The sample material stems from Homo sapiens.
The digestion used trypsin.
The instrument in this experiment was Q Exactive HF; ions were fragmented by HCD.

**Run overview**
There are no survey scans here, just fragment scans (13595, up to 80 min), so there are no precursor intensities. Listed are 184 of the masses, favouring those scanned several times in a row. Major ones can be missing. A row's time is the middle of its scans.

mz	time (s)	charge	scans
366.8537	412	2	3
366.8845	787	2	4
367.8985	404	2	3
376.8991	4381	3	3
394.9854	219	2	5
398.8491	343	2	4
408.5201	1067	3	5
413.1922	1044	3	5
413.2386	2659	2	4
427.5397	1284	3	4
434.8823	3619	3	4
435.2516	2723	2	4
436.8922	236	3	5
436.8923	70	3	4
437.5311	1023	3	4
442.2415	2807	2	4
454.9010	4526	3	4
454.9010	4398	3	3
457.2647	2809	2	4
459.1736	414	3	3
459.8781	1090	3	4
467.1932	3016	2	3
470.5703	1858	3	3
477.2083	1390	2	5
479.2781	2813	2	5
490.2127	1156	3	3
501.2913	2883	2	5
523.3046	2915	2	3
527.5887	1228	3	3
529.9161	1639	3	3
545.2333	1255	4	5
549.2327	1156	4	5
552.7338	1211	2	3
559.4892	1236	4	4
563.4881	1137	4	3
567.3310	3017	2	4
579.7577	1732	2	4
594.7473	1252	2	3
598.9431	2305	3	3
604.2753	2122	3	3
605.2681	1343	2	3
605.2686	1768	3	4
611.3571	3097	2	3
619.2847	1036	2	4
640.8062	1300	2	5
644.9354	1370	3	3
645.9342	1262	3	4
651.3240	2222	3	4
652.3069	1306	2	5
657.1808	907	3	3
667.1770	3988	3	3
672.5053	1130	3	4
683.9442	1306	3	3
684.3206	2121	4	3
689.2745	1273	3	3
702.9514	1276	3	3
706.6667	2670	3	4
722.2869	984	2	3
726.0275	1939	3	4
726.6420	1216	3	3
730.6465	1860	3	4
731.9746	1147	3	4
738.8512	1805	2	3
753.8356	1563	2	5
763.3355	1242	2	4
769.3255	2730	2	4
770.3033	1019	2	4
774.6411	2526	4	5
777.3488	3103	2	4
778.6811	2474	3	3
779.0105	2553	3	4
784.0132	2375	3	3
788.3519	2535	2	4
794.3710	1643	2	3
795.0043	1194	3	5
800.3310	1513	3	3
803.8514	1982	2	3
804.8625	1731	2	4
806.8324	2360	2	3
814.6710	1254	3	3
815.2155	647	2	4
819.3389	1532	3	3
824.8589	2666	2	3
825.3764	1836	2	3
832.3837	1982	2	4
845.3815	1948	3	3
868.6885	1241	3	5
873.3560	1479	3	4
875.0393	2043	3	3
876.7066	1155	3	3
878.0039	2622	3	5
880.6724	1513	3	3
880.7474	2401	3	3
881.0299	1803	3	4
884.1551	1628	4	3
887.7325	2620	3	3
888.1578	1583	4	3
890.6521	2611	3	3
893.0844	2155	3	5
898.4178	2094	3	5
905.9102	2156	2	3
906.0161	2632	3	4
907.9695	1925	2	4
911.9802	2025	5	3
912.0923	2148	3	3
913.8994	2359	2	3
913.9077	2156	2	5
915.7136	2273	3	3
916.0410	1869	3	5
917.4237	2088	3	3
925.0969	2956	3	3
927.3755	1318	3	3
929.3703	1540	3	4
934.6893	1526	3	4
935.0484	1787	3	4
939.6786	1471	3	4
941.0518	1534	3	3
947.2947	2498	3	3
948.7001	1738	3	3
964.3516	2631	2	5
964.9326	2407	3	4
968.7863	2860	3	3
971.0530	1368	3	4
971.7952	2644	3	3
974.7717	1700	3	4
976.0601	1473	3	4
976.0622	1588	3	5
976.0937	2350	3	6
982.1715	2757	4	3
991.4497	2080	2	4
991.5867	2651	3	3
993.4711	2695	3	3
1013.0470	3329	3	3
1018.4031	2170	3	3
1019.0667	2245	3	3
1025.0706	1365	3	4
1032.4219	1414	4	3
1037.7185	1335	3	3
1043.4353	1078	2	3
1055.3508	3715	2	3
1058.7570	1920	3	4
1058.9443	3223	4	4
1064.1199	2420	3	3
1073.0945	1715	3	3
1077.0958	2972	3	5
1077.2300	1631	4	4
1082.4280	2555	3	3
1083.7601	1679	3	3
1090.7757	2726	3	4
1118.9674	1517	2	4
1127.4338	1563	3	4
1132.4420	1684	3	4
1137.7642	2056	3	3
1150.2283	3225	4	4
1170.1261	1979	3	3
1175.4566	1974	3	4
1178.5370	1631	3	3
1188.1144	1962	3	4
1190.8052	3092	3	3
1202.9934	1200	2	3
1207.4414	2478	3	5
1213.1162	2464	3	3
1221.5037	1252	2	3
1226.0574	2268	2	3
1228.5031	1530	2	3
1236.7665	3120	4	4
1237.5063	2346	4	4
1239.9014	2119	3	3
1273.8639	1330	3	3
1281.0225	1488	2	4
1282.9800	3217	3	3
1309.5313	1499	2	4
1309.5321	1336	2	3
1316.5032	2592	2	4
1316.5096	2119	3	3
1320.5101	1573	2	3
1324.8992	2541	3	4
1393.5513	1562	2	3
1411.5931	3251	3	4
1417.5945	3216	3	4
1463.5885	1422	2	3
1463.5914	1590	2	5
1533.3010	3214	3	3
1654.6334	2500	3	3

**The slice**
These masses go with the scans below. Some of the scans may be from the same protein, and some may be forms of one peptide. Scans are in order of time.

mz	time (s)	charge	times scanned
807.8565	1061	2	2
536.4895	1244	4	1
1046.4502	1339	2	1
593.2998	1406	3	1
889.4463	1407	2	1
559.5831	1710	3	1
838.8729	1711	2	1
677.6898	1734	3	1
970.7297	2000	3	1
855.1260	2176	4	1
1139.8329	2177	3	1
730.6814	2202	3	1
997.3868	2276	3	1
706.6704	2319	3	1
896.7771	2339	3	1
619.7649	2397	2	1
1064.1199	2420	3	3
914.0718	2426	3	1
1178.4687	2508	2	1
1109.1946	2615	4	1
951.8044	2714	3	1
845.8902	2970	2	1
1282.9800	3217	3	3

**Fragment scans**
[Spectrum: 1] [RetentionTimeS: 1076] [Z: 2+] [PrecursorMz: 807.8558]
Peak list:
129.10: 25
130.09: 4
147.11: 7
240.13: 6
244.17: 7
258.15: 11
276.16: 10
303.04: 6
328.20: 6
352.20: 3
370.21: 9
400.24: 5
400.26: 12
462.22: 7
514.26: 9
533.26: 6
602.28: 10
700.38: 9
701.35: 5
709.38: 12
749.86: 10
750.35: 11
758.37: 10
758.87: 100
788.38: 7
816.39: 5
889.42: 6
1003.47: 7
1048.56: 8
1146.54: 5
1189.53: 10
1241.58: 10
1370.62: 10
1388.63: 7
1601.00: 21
Matched peaks: 758.87 [precursor-H3PO4++], 129.10 [y1-H2O], 258.15 [y2-H2O], 1241.58 [b14-H3PO4], 1189.53 [y12-H3PO4], 602.28 [y6-H3PO4], 276.16 [y2], 1370.62 [b15-H3PO4], 514.26 [b6], 147.11 [y1], 1003.47 [y10-H3PO4], 1388.63 [y15-H3PO4], 788.38 [y8-H3PO4], 462.22 [y4], 533.26 [y5], 328.20 [b4], 240.13 [b3-NH3], 889.42 [y9-H3PO4], 701.35 [y7-H3PO4], 816.39 [b9], 130.09 [y1-NH3]
ID: KGAAGENTSVS[Phospho]AGEEK, 0.98

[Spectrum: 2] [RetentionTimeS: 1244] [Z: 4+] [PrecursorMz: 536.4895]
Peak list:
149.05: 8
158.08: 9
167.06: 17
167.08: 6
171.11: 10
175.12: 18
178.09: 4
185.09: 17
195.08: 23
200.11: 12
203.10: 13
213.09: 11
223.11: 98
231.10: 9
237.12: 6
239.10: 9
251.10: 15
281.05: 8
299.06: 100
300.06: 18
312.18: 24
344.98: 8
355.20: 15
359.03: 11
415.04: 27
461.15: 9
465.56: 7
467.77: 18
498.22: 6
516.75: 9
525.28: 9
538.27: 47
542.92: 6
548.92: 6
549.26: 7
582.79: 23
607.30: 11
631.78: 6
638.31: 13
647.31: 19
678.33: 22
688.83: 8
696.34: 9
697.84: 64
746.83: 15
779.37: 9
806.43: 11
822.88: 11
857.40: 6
Matched peaks: 223.11 [int(SY-CO)], 697.84 [y12-H3PO4++], 538.27 [y4], 312.18 [y2], 582.79 [y10-H3PO4++], 678.33 [y6-H3PO4], 647.31 [y11-H3PO4++], 175.12 [y1], 467.77 [y8-H3PO4++], 251.10 [int(SY)], 746.83 [y12++], 203.10 [a2], 213.09 [b2-H2O], 806.43 [y7-H3PO4], 607.30 [y5-H3PO4], 822.88 [y14-H3PO4++], 171.11 [int(GL)], 516.75 [y8++], 461.15 [int(TEDD)], 525.28 [y9-H3PO4++], 231.10 [b2], 779.37 [y13-H3PO4++], 631.78 [y10++], 498.22 [y12+++]
ID: ETGLSYTEDDKKAS[Phospho]PEHR, 0.99

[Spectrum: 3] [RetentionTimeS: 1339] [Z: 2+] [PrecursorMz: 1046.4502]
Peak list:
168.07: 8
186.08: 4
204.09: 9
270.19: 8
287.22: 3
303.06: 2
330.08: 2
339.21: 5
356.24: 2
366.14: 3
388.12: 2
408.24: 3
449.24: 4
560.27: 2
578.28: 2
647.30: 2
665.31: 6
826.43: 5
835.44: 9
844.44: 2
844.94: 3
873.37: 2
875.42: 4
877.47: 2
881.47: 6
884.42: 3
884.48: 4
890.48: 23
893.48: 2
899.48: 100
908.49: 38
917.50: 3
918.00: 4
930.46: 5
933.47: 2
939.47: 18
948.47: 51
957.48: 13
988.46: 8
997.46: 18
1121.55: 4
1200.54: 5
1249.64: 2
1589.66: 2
Matched peaks: -
ID: none found

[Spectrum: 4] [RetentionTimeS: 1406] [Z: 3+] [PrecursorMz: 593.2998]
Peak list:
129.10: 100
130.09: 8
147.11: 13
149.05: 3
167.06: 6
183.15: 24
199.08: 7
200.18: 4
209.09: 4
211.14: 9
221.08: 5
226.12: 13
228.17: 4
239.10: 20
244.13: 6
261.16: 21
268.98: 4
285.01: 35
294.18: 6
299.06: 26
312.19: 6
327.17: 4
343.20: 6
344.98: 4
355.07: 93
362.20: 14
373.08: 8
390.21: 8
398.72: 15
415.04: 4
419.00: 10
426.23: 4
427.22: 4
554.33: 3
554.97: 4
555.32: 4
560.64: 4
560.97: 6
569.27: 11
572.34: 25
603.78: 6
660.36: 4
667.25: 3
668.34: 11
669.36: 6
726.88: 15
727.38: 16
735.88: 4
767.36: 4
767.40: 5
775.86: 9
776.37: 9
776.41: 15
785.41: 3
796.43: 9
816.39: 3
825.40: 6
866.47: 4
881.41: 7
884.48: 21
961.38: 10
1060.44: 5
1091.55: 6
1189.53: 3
Matched peaks: 129.10 [y1-H2O], 572.34 [y5], 261.16 [y2], 884.48 [y9], 727.38 [y14-H3PO4++ isotope], 776.41 [y15-H3PO4++], 726.88 [y14-H3PO4++], 398.72 [b7-H3PO4++], 362.20 [y3], 147.11 [y1], 776.37 [y14++ isotope], 211.14 [b2-NH3], 796.43 [b7-H3PO4], 775.86 [y14++], 130.09 [y1-NH3], 244.13 [y2-NH3], 343.20 [b3], 669.36 [y13-H3PO4++], 312.19 [int(TPL)], 825.40 [y15++], 294.18 [int(TPL-H2O)], 603.78 [b11++], 560.97 [precursor-H3PO4+++ isotope], 767.40 [b15-H3PO4++], 767.36 [y14-NH3++], 555.32 [y5-NH3], 426.23 [int(PLTN)], 866.47 [y9-H2O], 228.17 [b2], 560.64 [precursor-H3PO4+++], 200.18 [a2], 554.33 [y5-H2O], 816.39 [b15++], 1189.53 [b11-NH3]
ID: KVDVERS[Phospho]PGGTPLTNK, 0.99

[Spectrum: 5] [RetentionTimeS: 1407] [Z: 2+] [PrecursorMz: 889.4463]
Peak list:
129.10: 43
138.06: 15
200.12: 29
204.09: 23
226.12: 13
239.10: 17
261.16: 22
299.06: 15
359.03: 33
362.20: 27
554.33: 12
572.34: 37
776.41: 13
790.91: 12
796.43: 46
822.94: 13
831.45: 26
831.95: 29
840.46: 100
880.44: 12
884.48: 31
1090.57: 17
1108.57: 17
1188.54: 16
The same neutral mass as scan 4, at another charge and at about the same time. Shared peaks include scan 4's y2, y3, y5 and y9.
Matched peaks: 840.46 [precursor-H3PO4++], 796.43 [b7-H3PO4], 129.10 [y1-H2O], 572.34 [y5], 884.48 [y9], 362.20 [y3], 261.16 [y2], 1108.57 [b11-H3PO4], 1188.54 [b11-H2O], 776.41 [y15-H3PO4++], 554.33 [y5-H2O], 880.44 [precursor-H2O++]
ID: KVDVERS[Phospho]PGGTPLTNK, 0.90

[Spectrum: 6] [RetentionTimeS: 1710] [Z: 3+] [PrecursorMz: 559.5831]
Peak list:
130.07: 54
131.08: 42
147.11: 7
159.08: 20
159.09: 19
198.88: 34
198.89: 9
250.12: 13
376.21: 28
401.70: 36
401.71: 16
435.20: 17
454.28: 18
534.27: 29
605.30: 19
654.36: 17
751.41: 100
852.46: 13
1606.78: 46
Matched peaks: 751.41 [y7], 131.08 [a2], 534.27 [int(PAEHV)], 376.21 [y7++], 159.08 [b2], 159.09 [imm W], 605.30 [int(PAEHVA)], 454.28 [y4], 435.20 [int(PAEH)], 654.36 [y6], 852.46 [y8], 147.11 [y1]
ID: SAES[Phospho]PSWTPAEHVAK, 0.80 or SAESPS[Phospho]WTPAEHVAK, 0.10

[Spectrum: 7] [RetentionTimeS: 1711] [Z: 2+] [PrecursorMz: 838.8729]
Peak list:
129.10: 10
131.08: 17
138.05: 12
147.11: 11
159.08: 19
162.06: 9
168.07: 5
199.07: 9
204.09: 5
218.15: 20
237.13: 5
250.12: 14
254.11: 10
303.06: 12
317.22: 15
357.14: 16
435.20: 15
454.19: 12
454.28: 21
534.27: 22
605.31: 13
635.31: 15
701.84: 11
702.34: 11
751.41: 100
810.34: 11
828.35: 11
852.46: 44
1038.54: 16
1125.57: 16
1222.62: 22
Matched peaks: 751.41 [y7], 852.46 [y8], 1222.62 [y11], 534.27 [int(PAEHV)], 454.28 [y4], 218.15 [y2], 159.08 [b2], 131.08 [a2], 357.14 [b4-H3PO4], 1125.57 [y10], 1038.54 [y9], 317.22 [y3], 435.20 [int(PAEH)], 605.31 [int(PAEHVA)], 454.19 [b5-H3PO4], 828.35 [b8-H3PO4], 147.11 [y1], 129.10 [y1-H2O], 237.13 [int(HV)]
ID: SAES[Phospho]PSWTPAEHVAK, 0.98

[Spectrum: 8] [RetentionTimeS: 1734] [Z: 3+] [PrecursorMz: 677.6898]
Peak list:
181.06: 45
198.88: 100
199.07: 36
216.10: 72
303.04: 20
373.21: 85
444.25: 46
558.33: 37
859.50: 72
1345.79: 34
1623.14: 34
Matched peaks: 373.21 [y3], 216.10 [b2], 859.50 [y16-H3PO4++], 444.25 [y4], 199.07 [b2-NH3]
ID: SQPDKLQTLS[Phospho]PALKAPEK, 0.50 or SQPDKLQT[Phospho]LSPALKAPEK, 0.05

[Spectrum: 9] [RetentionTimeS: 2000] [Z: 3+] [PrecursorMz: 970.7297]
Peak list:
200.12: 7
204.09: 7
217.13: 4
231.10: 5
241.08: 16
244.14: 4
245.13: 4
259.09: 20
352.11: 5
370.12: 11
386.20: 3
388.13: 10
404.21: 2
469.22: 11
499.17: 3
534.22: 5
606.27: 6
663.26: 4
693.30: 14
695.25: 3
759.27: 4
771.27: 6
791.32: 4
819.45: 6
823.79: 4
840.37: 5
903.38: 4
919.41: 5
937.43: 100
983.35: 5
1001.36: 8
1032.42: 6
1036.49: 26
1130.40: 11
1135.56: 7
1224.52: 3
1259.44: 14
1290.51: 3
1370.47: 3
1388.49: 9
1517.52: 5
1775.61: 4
Matched peaks: 937.43 [y8], 1036.49 [y9], 259.09 [int(EE)], 241.08 [int(EE-H2O)], 693.30 [y6], 1259.44 [b11], 1130.40 [b10], 469.22 [y8++], 370.12 [int(EEE-H2O)], 388.13 [int(EEE)], 1388.49 [b12], 1001.36 [b9], 1135.56 [y10], 1032.42 [b10-H3PO4], 771.27 [b7], 606.27 [y5], 534.22 [int(PFSSD)], 919.41 [y8-H2O], 231.10 [int(TE)], 1517.52 [b13], 840.37 [y7], 983.35 [b9-H2O], 759.27 [b13++], 217.13 [int(PF-CO)], 244.14 [b2], 823.79 [b14++], 245.13 [int(PF)], 903.38 [b9-H3PO4], 1775.61 [b15], 663.26 [int(PFSSDE)], 1370.47 [b12-H2O], 386.20 [y3-H2O], 1290.51 [b12-H3PO4], 404.21 [y3]
ID: RSS[Phospho]TSGDTEEEEEEEVVPFSSDEQK, 0.75 or RS[Phospho]STSGDTEEEEEEEVVPFSSDEQK, 0.15 or RSSTS[Phospho]GDTEEEEEEEVVPFSSDEQK, 0.05

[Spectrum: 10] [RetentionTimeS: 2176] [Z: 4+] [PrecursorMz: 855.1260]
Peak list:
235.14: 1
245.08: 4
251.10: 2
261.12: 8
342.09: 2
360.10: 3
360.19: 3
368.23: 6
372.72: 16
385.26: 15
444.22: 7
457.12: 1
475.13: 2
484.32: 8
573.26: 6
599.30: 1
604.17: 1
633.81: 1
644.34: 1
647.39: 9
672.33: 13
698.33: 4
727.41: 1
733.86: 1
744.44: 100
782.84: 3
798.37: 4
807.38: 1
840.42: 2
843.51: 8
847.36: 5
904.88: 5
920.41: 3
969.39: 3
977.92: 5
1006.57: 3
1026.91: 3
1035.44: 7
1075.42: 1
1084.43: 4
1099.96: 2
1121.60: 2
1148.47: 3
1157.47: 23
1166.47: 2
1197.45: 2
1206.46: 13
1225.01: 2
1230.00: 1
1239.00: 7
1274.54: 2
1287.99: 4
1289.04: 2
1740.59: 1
Matched peaks: 744.44 [y6], 1157.47 [b22-H3PO4++], 372.72 [y6++], 385.26 [y3], 1206.46 [b22++], 672.33 [b6], 647.39 [y5], 843.51 [y7], 484.32 [y4], 261.12 [int(PY)], 1239.00 [b23-H3PO4++], 444.22 [b4], 1035.44 [b20-H3PO4++], 573.26 [b5], 368.23 [y3-NH3], 847.36 [b16++], 904.88 [b17++], 977.92 [b19-H3PO4++], 798.37 [b16-H3PO4++], 698.33 [b14-H3PO4++], 245.08 [int(DE)], 1084.43 [b20++], 1287.99 [b23++], 920.41 [b18-H3PO4++], 1026.91 [b19++], 360.10 [int(DED)], 782.84 [b15++], 1006.57 [y8], 969.39 [b18++], 360.19 [int(YVP)], 840.42 [b8], 475.13 [int(DEDD)], 1099.96 [b21-H3PO4++], 1121.60 [y9], 1197.45 [b22-H2O++], 342.09 [int(DED-H2O)], 599.30 [b12++], 733.86 [b15-H3PO4++], 727.41 [y6-NH3], 1075.42 [b20-H2O++], 633.81 [b13-H3PO4++], 644.34 [a6]
ID: ARTDEVPAGGSRS[Phospho]EAEDEDDEDYVPYVPLR, 0.90 or ARTDEVPAGGS[Phospho]RSEAEDEDDEDYVPYVPLR, 0.10

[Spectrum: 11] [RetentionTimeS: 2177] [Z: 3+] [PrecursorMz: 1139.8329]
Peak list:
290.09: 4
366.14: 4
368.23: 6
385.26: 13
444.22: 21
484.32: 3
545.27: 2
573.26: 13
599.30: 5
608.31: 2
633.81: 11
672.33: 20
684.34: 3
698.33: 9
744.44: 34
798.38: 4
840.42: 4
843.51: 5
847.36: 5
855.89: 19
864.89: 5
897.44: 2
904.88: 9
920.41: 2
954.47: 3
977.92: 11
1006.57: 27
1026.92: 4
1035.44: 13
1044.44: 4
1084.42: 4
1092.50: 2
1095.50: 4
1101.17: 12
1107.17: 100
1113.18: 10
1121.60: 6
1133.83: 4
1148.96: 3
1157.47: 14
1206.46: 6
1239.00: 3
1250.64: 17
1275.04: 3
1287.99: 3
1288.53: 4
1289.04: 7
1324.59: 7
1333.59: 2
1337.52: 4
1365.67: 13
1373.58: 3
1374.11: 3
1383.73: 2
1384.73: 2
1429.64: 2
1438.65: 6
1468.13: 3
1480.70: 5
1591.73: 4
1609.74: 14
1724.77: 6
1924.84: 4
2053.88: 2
The same neutral mass as scan 10, in a different charge state and at about the same time. Shared peaks include that scan's b22++, b23++, y3, y4, y6, y7, y8 and y9.
Matched peaks: 1107.17 [precursor-H3PO4+++], 744.44 [y6], 1006.57 [y8], 444.22 [b4], 672.33 [b6], 855.89 [b17-H3PO4++], 1250.64 [y10], 1609.74 [y13], 1157.47 [b22-H3PO4++], 573.26 [b5], 1035.44 [b20-H3PO4++], 1365.67 [y11], 385.26 [y3], 977.92 [b19-H3PO4++], 633.81 [b13-H3PO4++], 698.33 [b14-H3PO4++], 904.88 [b17++], 1324.59 [y24-H3PO4++], 1289.04 [b24-H3PO4++ isotope], 368.23 [y3-NH3], 1724.77 [y14], 1438.65 [y26-H3PO4++], 1121.60 [y9], 1206.46 [b22++], 843.51 [y7], 847.36 [b16++], 599.30 [b12++], 1480.70 [y12], 840.42 [b8], 1084.42 [b20++], 798.38 [b16-H3PO4++], 1133.83 [precursor-H2O+++], 1591.73 [y13-H2O], 1288.53 [b24-H3PO4++], 1337.52 [b24++], 1924.84 [y16], 1026.92 [b19++], 1287.99 [b23++], 1373.58 [y24++], 1239.00 [b23-H3PO4++], 484.32 [y4], 1468.13 [b27-H3PO4++], 954.47 [b10], 920.41 [b18-H3PO4++], 2053.88 [y17], 545.27 [a5], 897.44 [b9]
ID: ARTDEVPAGGSRS[Phospho]EAEDEDDEDYVPYVPLR, 0.85 or ARTDEVPAGGS[Phospho]RSEAEDEDDEDYVPYVPLR, 0.10

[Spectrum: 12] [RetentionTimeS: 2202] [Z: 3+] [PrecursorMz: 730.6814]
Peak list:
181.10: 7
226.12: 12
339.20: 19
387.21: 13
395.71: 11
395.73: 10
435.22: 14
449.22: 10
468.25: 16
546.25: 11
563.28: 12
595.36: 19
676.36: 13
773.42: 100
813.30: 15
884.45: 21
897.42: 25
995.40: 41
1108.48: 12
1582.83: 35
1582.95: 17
Matched peaks: 773.42 [y7], 995.40 [b8-H2O], 884.45 [y8-NH3], 339.20 [int(QPL)], 813.30 [b6], 435.22 [y4], 676.36 [y6], 387.21 [y7++], 1108.48 [b9-H2O], 563.28 [y5], 226.12 [int(QP)], 546.25 [y5-NH3]
ID: RLS[Phospho]C[Carbamidomethyl]SELSLYQPLQNSSK, 0.55 or RLSC[Carbamidomethyl]S[Phospho]ELSLYQPLQNSSK, 0.35

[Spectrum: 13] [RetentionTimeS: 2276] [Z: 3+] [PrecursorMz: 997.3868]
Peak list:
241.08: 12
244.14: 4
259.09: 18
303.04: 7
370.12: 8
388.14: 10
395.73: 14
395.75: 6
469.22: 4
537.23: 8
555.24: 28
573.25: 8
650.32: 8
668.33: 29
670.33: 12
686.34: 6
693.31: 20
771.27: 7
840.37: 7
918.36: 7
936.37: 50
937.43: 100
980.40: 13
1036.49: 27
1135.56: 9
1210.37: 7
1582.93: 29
Matched peaks: 937.43 [y8], 1036.49 [y9], 693.31 [y6], 259.09 [int(EE)], 241.08 [int(EE-H2O)], 388.14 [int(EEE)], 1135.56 [y10], 370.12 [int(EEE-H2O)], 771.27 [b7], 840.37 [y7], 1210.37 [b10], 469.22 [y8++], 244.14 [b2]
ID: RSS[Phospho]TSGDT[Phospho]EEEEEEEVVPFSSDEQK, 0.30 or RSSTS[Phospho]GDT[Phospho]EEEEEEEVVPFSSDEQK, 0.20 or RSST[Phospho]SGDT[Phospho]EEEEEEEVVPFSSDEQK, 0.10 or RS[Phospho]STSGDT[Phospho]EEEEEEEVVPFSSDEQK, 0.10

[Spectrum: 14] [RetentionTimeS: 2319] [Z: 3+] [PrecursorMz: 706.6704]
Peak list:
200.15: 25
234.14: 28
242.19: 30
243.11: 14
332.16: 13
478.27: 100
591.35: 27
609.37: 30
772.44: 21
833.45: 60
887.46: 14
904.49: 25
Matched peaks: 478.27 [y4], 833.45 [y8], 242.19 [b2], 609.37 [b6-H3PO4], 234.14 [y2], 591.35 [y5], 904.49 [y9], 772.44 [b7-H3PO4], 887.46 [b8-H3PO4], 243.11 [int(GGQ)], 332.16 [int(PFS)]
ID: KLS[Phospho]LGQYDNDAGGQLPFSK, 0.99

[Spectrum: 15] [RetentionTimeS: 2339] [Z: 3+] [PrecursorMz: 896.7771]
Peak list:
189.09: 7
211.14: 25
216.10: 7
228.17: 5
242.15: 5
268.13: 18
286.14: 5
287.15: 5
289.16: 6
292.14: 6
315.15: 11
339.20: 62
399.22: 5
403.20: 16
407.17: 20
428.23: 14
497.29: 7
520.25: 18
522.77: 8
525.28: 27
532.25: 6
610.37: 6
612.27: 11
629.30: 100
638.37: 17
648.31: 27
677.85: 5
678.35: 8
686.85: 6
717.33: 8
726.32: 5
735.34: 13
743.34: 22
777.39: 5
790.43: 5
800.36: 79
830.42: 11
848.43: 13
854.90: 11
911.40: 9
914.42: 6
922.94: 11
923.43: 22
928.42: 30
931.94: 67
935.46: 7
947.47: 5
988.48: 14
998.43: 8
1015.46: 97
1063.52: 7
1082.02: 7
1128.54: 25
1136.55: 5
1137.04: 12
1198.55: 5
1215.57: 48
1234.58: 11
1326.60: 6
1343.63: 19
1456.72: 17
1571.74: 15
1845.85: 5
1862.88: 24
Matched peaks: 629.30 [y5], 1015.46 [y9], 800.36 [y7], 931.94 [y17++], 339.20 [int(PIQ)], 1215.57 [y11], 928.42 [y8], 525.28 [int(PIQW)], 648.31 [int(PGHDLQ)], 1128.54 [y10], 211.14 [int(PI)], 1862.88 [y17], 743.34 [y6], 923.43 [y17-NH3++], 407.17 [int(PGHD)], 1343.63 [y12], 520.25 [int(PGHDL)], 268.13 [b3-H2O], 1456.72 [y13], 638.37 [int(PIQWL)], 403.20 [y3], 1571.74 [y14], 988.48 [y18++], 428.23 [int(IQW)], 1137.04 [y20-NH3++], 315.15 [int(QW)], 854.90 [y15++], 612.27 [y5-NH3], 922.94 [y17-H2O++], 911.40 [y8-NH3], 998.43 [y9-NH3], 216.10 [int(QS)], 189.09 [b2], 289.16 [y2], 1326.60 [y12-NH3], 292.14 [int(PGH)], 532.25 [y4], 286.14 [b3], 1198.55 [y11-NH3], 242.15 [int(IQ)], 726.32 [y6-NH3], 399.22 [b4], 1845.85 [y17-NH3], 287.15 [int(QW-CO)], 1136.55 [y20-H2O++]
ID: STPIQWLPGHDLQSLSQGNPENNR, 0.99

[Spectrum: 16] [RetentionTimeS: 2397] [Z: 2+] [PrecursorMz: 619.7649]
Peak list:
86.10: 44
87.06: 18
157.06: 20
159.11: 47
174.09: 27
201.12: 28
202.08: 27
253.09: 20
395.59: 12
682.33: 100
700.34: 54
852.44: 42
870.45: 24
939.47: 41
Matched peaks: 682.33 [y6-H2O], 700.34 [y6], 86.10 [imm L/I], 852.44 [y8-H2O], 939.47 [y9-H3PO4], 202.08 [b2], 174.09 [a2], 870.45 [y8], 87.06 [a1]
ID: NSS[Phospho]GLGFSFSR, 0.50 or NSSGLGFS[Phospho]FSR, 0.20 or NSSGLGFSFS[Phospho]R, 0.20

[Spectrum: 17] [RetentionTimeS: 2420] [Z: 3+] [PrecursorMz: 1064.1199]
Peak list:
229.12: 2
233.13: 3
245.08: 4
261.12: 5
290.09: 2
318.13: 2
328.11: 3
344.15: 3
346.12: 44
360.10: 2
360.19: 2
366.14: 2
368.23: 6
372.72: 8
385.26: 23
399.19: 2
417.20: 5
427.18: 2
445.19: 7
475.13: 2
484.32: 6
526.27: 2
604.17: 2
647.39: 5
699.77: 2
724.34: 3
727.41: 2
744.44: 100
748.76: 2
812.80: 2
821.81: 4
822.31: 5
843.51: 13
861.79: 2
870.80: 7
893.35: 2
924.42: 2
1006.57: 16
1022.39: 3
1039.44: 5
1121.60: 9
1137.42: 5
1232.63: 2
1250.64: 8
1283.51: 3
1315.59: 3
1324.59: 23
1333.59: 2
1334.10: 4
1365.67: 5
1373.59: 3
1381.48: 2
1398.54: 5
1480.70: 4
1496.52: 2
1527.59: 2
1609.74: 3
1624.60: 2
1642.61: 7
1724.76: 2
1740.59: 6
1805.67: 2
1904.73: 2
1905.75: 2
Compared with scan 10, this peptide measures about 227.14 Da lighter. The peaks in common include that scan's y3, y4, y5, y6, y6++, y7, y8 and y9. Shifted by that mass: that scan's b5 to 346.12 (b3 here), b6 to 445.19 (b4 here).
Matched peaks: 744.44 [y6], 346.12 [b3], 1324.59 [y24-H3PO4++], 385.26 [y3], 1006.57 [y8], 843.51 [y7], 1121.60 [y9], 1250.64 [y10], 372.72 [y6++], 445.19 [b4], 368.23 [y3-NH3], 484.32 [y4], 647.39 [y5], 1365.67 [y11], 417.20 [a4], 261.12 [int(PY)], 245.08 [int(DE)], 1480.70 [y12], 1609.74 [y13], 344.15 [int(DEV)], 328.11 [b3-H2O], 1373.59 [y24++], 233.13 [int(PY-CO)], 360.10 [int(DED)], 360.19 [int(YVP)], 427.18 [b4-H2O], 475.13 [int(DEDD)], 1232.63 [y10-H2O], 229.12 [int(EV)], 727.41 [y6-NH3], 526.27 [int(PAGGSR)], 1724.76 [y14], 318.13 [a3]
ID: TDEVPAGGSRS[Phospho]EAEDEDDEDYVPYVPLR, 0.55 or TDEVPAGGS[Phospho]RSEAEDEDDEDYVPYVPLR, 0.45

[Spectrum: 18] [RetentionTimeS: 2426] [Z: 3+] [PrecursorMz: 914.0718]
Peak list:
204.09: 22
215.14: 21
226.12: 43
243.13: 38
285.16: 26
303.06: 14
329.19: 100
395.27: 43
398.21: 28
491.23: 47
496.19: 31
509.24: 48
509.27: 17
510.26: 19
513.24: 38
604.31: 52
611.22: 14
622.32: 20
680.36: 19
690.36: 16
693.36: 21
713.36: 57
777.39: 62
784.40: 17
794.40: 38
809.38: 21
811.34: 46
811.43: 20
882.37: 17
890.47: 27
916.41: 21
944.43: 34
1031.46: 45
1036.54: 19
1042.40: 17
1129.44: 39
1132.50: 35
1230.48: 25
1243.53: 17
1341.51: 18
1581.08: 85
Matched peaks: 329.19 [y3], 713.36 [y7-H3PO4], 811.34 [y7], 1031.46 [y10-H3PO4], 226.12 [int(PQ)], 1129.44 [y10], 243.13 [b2], 513.24 [y5-H3PO4], 794.40 [b8-NH3], 1132.50 [y11-H3PO4], 944.43 [y9-H3PO4], 496.19 [y4], 398.21 [y4-H3PO4], 890.47 [b9-H2O], 285.16 [int(LGN)], 1230.48 [y11], 215.14 [a2], 916.41 [y17-H3PO4++], 811.43 [b8], 1036.54 [b10], 510.26 [b5-NH3], 680.36 [b7-NH3], 1341.51 [y12-NH3], 509.27 [b5-H2O], 1042.40 [y9], 784.40 [y8-H3PO4], 882.37 [y8], 611.22 [y5]
ID: LELGNLGNPQMSQQTSC[Carbamidomethyl]ASLDS[Phospho]PGR, 0.90

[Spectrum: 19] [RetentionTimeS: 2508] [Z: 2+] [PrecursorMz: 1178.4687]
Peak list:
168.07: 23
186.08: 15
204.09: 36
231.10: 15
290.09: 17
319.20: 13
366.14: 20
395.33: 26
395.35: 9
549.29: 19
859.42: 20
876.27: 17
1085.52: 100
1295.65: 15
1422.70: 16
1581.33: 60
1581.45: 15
Matched peaks: 1085.52 [y9], 859.42 [y7], 549.29 [y5], 876.27 [b8-H2O], 1295.65 [y11], 231.10 [b2], 319.20 [y3]
ID: TEDTDC[Carbamidomethyl]DGS[Phospho]PLPEYFTEATK, 0.70 or TEDT[Phospho]DC[Carbamidomethyl]DGSPLPEYFTEATK, 0.15

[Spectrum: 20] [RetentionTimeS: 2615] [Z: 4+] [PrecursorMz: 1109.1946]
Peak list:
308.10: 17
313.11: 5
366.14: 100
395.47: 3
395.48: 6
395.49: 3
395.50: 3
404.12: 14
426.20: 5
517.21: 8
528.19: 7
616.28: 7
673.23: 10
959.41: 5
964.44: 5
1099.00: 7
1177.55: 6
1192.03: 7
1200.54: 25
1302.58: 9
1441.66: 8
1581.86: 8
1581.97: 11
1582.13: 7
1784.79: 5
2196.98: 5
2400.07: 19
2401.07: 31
Matched peaks: -
ID: unidentified

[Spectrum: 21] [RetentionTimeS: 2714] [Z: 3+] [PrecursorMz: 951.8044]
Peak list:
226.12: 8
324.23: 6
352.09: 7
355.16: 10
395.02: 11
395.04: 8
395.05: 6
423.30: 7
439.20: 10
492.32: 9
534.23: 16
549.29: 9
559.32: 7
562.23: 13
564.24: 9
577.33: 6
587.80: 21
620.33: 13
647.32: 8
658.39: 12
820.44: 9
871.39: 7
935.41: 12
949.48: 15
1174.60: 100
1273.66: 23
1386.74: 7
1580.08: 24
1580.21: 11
Matched peaks: 1174.60 [y11], 1273.66 [y12], 587.80 [y11++], 949.48 [y9], 562.23 [int(PSS[Phospho]PL)], 620.33 [y6], 355.16 [int(PQE)], 549.29 [y5], 820.44 [y8], 564.24 [b5], 226.12 [int(PQ)], 1386.74 [y13], 352.09 [int(PSS[Phospho])], 423.30 [int(PLLV)], 324.23 [int(PLL)]
ID: SSQNFQTLPSS[Phospho]PLLVPQESLASSEVK, 0.60 or SSQNFQTLPS[Phospho]SPLLVPQESLASSEVK, 0.15 or SSQNFQT[Phospho]LPSSPLLVPQESLASSEVK, 0.10

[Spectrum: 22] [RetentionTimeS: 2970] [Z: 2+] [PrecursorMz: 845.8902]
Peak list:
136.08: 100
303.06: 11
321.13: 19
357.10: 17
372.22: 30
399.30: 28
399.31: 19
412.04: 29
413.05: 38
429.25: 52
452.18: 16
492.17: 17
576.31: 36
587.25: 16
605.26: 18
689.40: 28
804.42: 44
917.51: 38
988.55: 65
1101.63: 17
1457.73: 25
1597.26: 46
Matched peaks: 136.08 [imm Y], 988.55 [y9], 429.25 [y4], 804.42 [y7], 917.51 [y8], 576.31 [y5], 372.22 [y3], 689.40 [y6], 605.26 [b6-H3PO4], 1101.63 [y10], 492.17 [b5-H3PO4]
ID: YS[Phospho]DGSIALDIFGPQK, 0.65 or YSDGS[Phospho]IALDIFGPQK, 0.30

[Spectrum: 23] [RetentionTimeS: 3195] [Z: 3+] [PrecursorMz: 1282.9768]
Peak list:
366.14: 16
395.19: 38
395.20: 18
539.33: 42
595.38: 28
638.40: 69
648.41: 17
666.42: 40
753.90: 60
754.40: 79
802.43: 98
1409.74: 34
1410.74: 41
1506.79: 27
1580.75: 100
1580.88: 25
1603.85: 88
Matched peaks: 802.43 [y18++], 1603.85 [y18], 754.40 [y17++ isotope], 753.90 [y17++], 1506.79 [y17]
ID: FSQSS[Phospho]HLLTHMKTHRGATAAPGSGSAPAPAPKPEAAAK as its M+1 isotope, 0.15 or FSQS[Phospho]SHLLTHMKTHRGATAAPGSGSAPAPAPKPEAAAK as its M+1 isotope, 0.15 or FS[Phospho]QSSHLLTHMKTHRGATAAPGSGSAPAPAPKPEAAAK as its M+1 isotope, 0.15 or FSQSSHLLTHMKTHRGAT[Phospho]AAPGSGSAPAPAPKPEAAAK as its M+1 isotope, 0.05

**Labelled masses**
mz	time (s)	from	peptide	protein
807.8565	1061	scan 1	KGAAGENTSVS[Phospho]AGEEK	TSPYL5
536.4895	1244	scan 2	ETGLSYTEDDKKAS[Phospho]PEHR	ORC1
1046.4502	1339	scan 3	not assigned	-
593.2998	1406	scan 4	KVDVERS[Phospho]PGGTPLTNK	PRR11
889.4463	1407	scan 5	KVDVERS[Phospho]PGGTPLTNK	PRR11
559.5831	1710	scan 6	SAES[Phospho]PSWTPAEHVAK (site uncertain)	ORC1
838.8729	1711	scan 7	SAES[Phospho]PSWTPAEHVAK	ORC1
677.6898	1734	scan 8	SQPDKLQTLS[Phospho]PALKAPEK (uncertain)	ORC1, if the peptide is right
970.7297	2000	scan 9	RSS[Phospho]TSGDTEEEEEEEVVPFSSDEQK (site uncertain)	ZNF185 (or a close relative)
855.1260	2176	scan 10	ARTDEVPAGGSRS[Phospho]EAEDEDDEDYVPYVPLR (site uncertain)	DDX41
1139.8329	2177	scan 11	ARTDEVPAGGSRS[Phospho]EAEDEDDEDYVPYVPLR (site uncertain)	DDX41
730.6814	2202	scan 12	RLS[Phospho]C[Carbamidomethyl]SELSLYQPLQNSSK (site uncertain)	PTPN13
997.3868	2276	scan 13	RSS[Phospho]TSGDT[Phospho]EEEEEEEVVPFSSDEQK (only a guess)	ZNF185 (or a close relative), if the peptide is right
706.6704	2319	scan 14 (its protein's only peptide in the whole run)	KLS[Phospho]LGQYDNDAGGQLPFSK	TNS3 (rests on one peptide)
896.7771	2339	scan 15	STPIQWLPGHDLQSLSQGNPENNR	TSPYL5
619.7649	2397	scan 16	NSS[Phospho]GLGFSFSR (site uncertain)	PTPN13
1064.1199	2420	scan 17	TDEVPAGGSRS[Phospho]EAEDEDDEDYVPYVPLR (site uncertain)	DDX41
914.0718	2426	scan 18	LELGNLGNPQMSQQTSC[Carbamidomethyl]ASLDS[Phospho]PGR	ORC1
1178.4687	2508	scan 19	TEDTDC[Carbamidomethyl]DGS[Phospho]PLPEYFTEATK (site uncertain)	PTPN13
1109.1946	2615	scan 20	not assigned	-
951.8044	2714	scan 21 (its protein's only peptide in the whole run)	SSQNFQTLPSS[Phospho]PLLVPQESLASSEVK (site uncertain)	ZNF451 (rests on one peptide)
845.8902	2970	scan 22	YS[Phospho]DGSIALDIFGPQK (site uncertain)	PTPN13
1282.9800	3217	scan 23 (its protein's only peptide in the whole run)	FSQSS[Phospho]HLLTHMKTHRGATAAPGSGSAPAPAPKPEAAAK as its M+1 isotope (only a guess)	ZNF316, if the peptide is right (rests on one peptide)

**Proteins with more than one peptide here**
- Scans 1 and 15: 2 peptides of Testis-specific Y-encoded-like protein 5 (TSPYL5, Q86VY4). These scans cover residues 170-185 and 325-348 of its 417 residues.
- Scans 2, 6, 7 and 18: 3 peptides of Origin recognition complex subunit 1 (ORC1, Q13415). These scans cover residues 196-210, 237-261 and 298-315 of its 861 residues. Scan 8 may belong here too.
- Scans 10, 11 and 17: 2 peptides of Probable ATP-dependent RNA helicase DDX41 (DDX41, Q9UJV9). These scans cover residues 11-40 of its 622 residues.
- Scans 12, 16, 19 and 22: 4 peptides of Tyrosine-protein phosphatase non-receptor type 13 (PTPN13, Q12923). These scans cover residues 344-358, 934-951, 1507-1517 and 2099-2118 of its 2485 residues.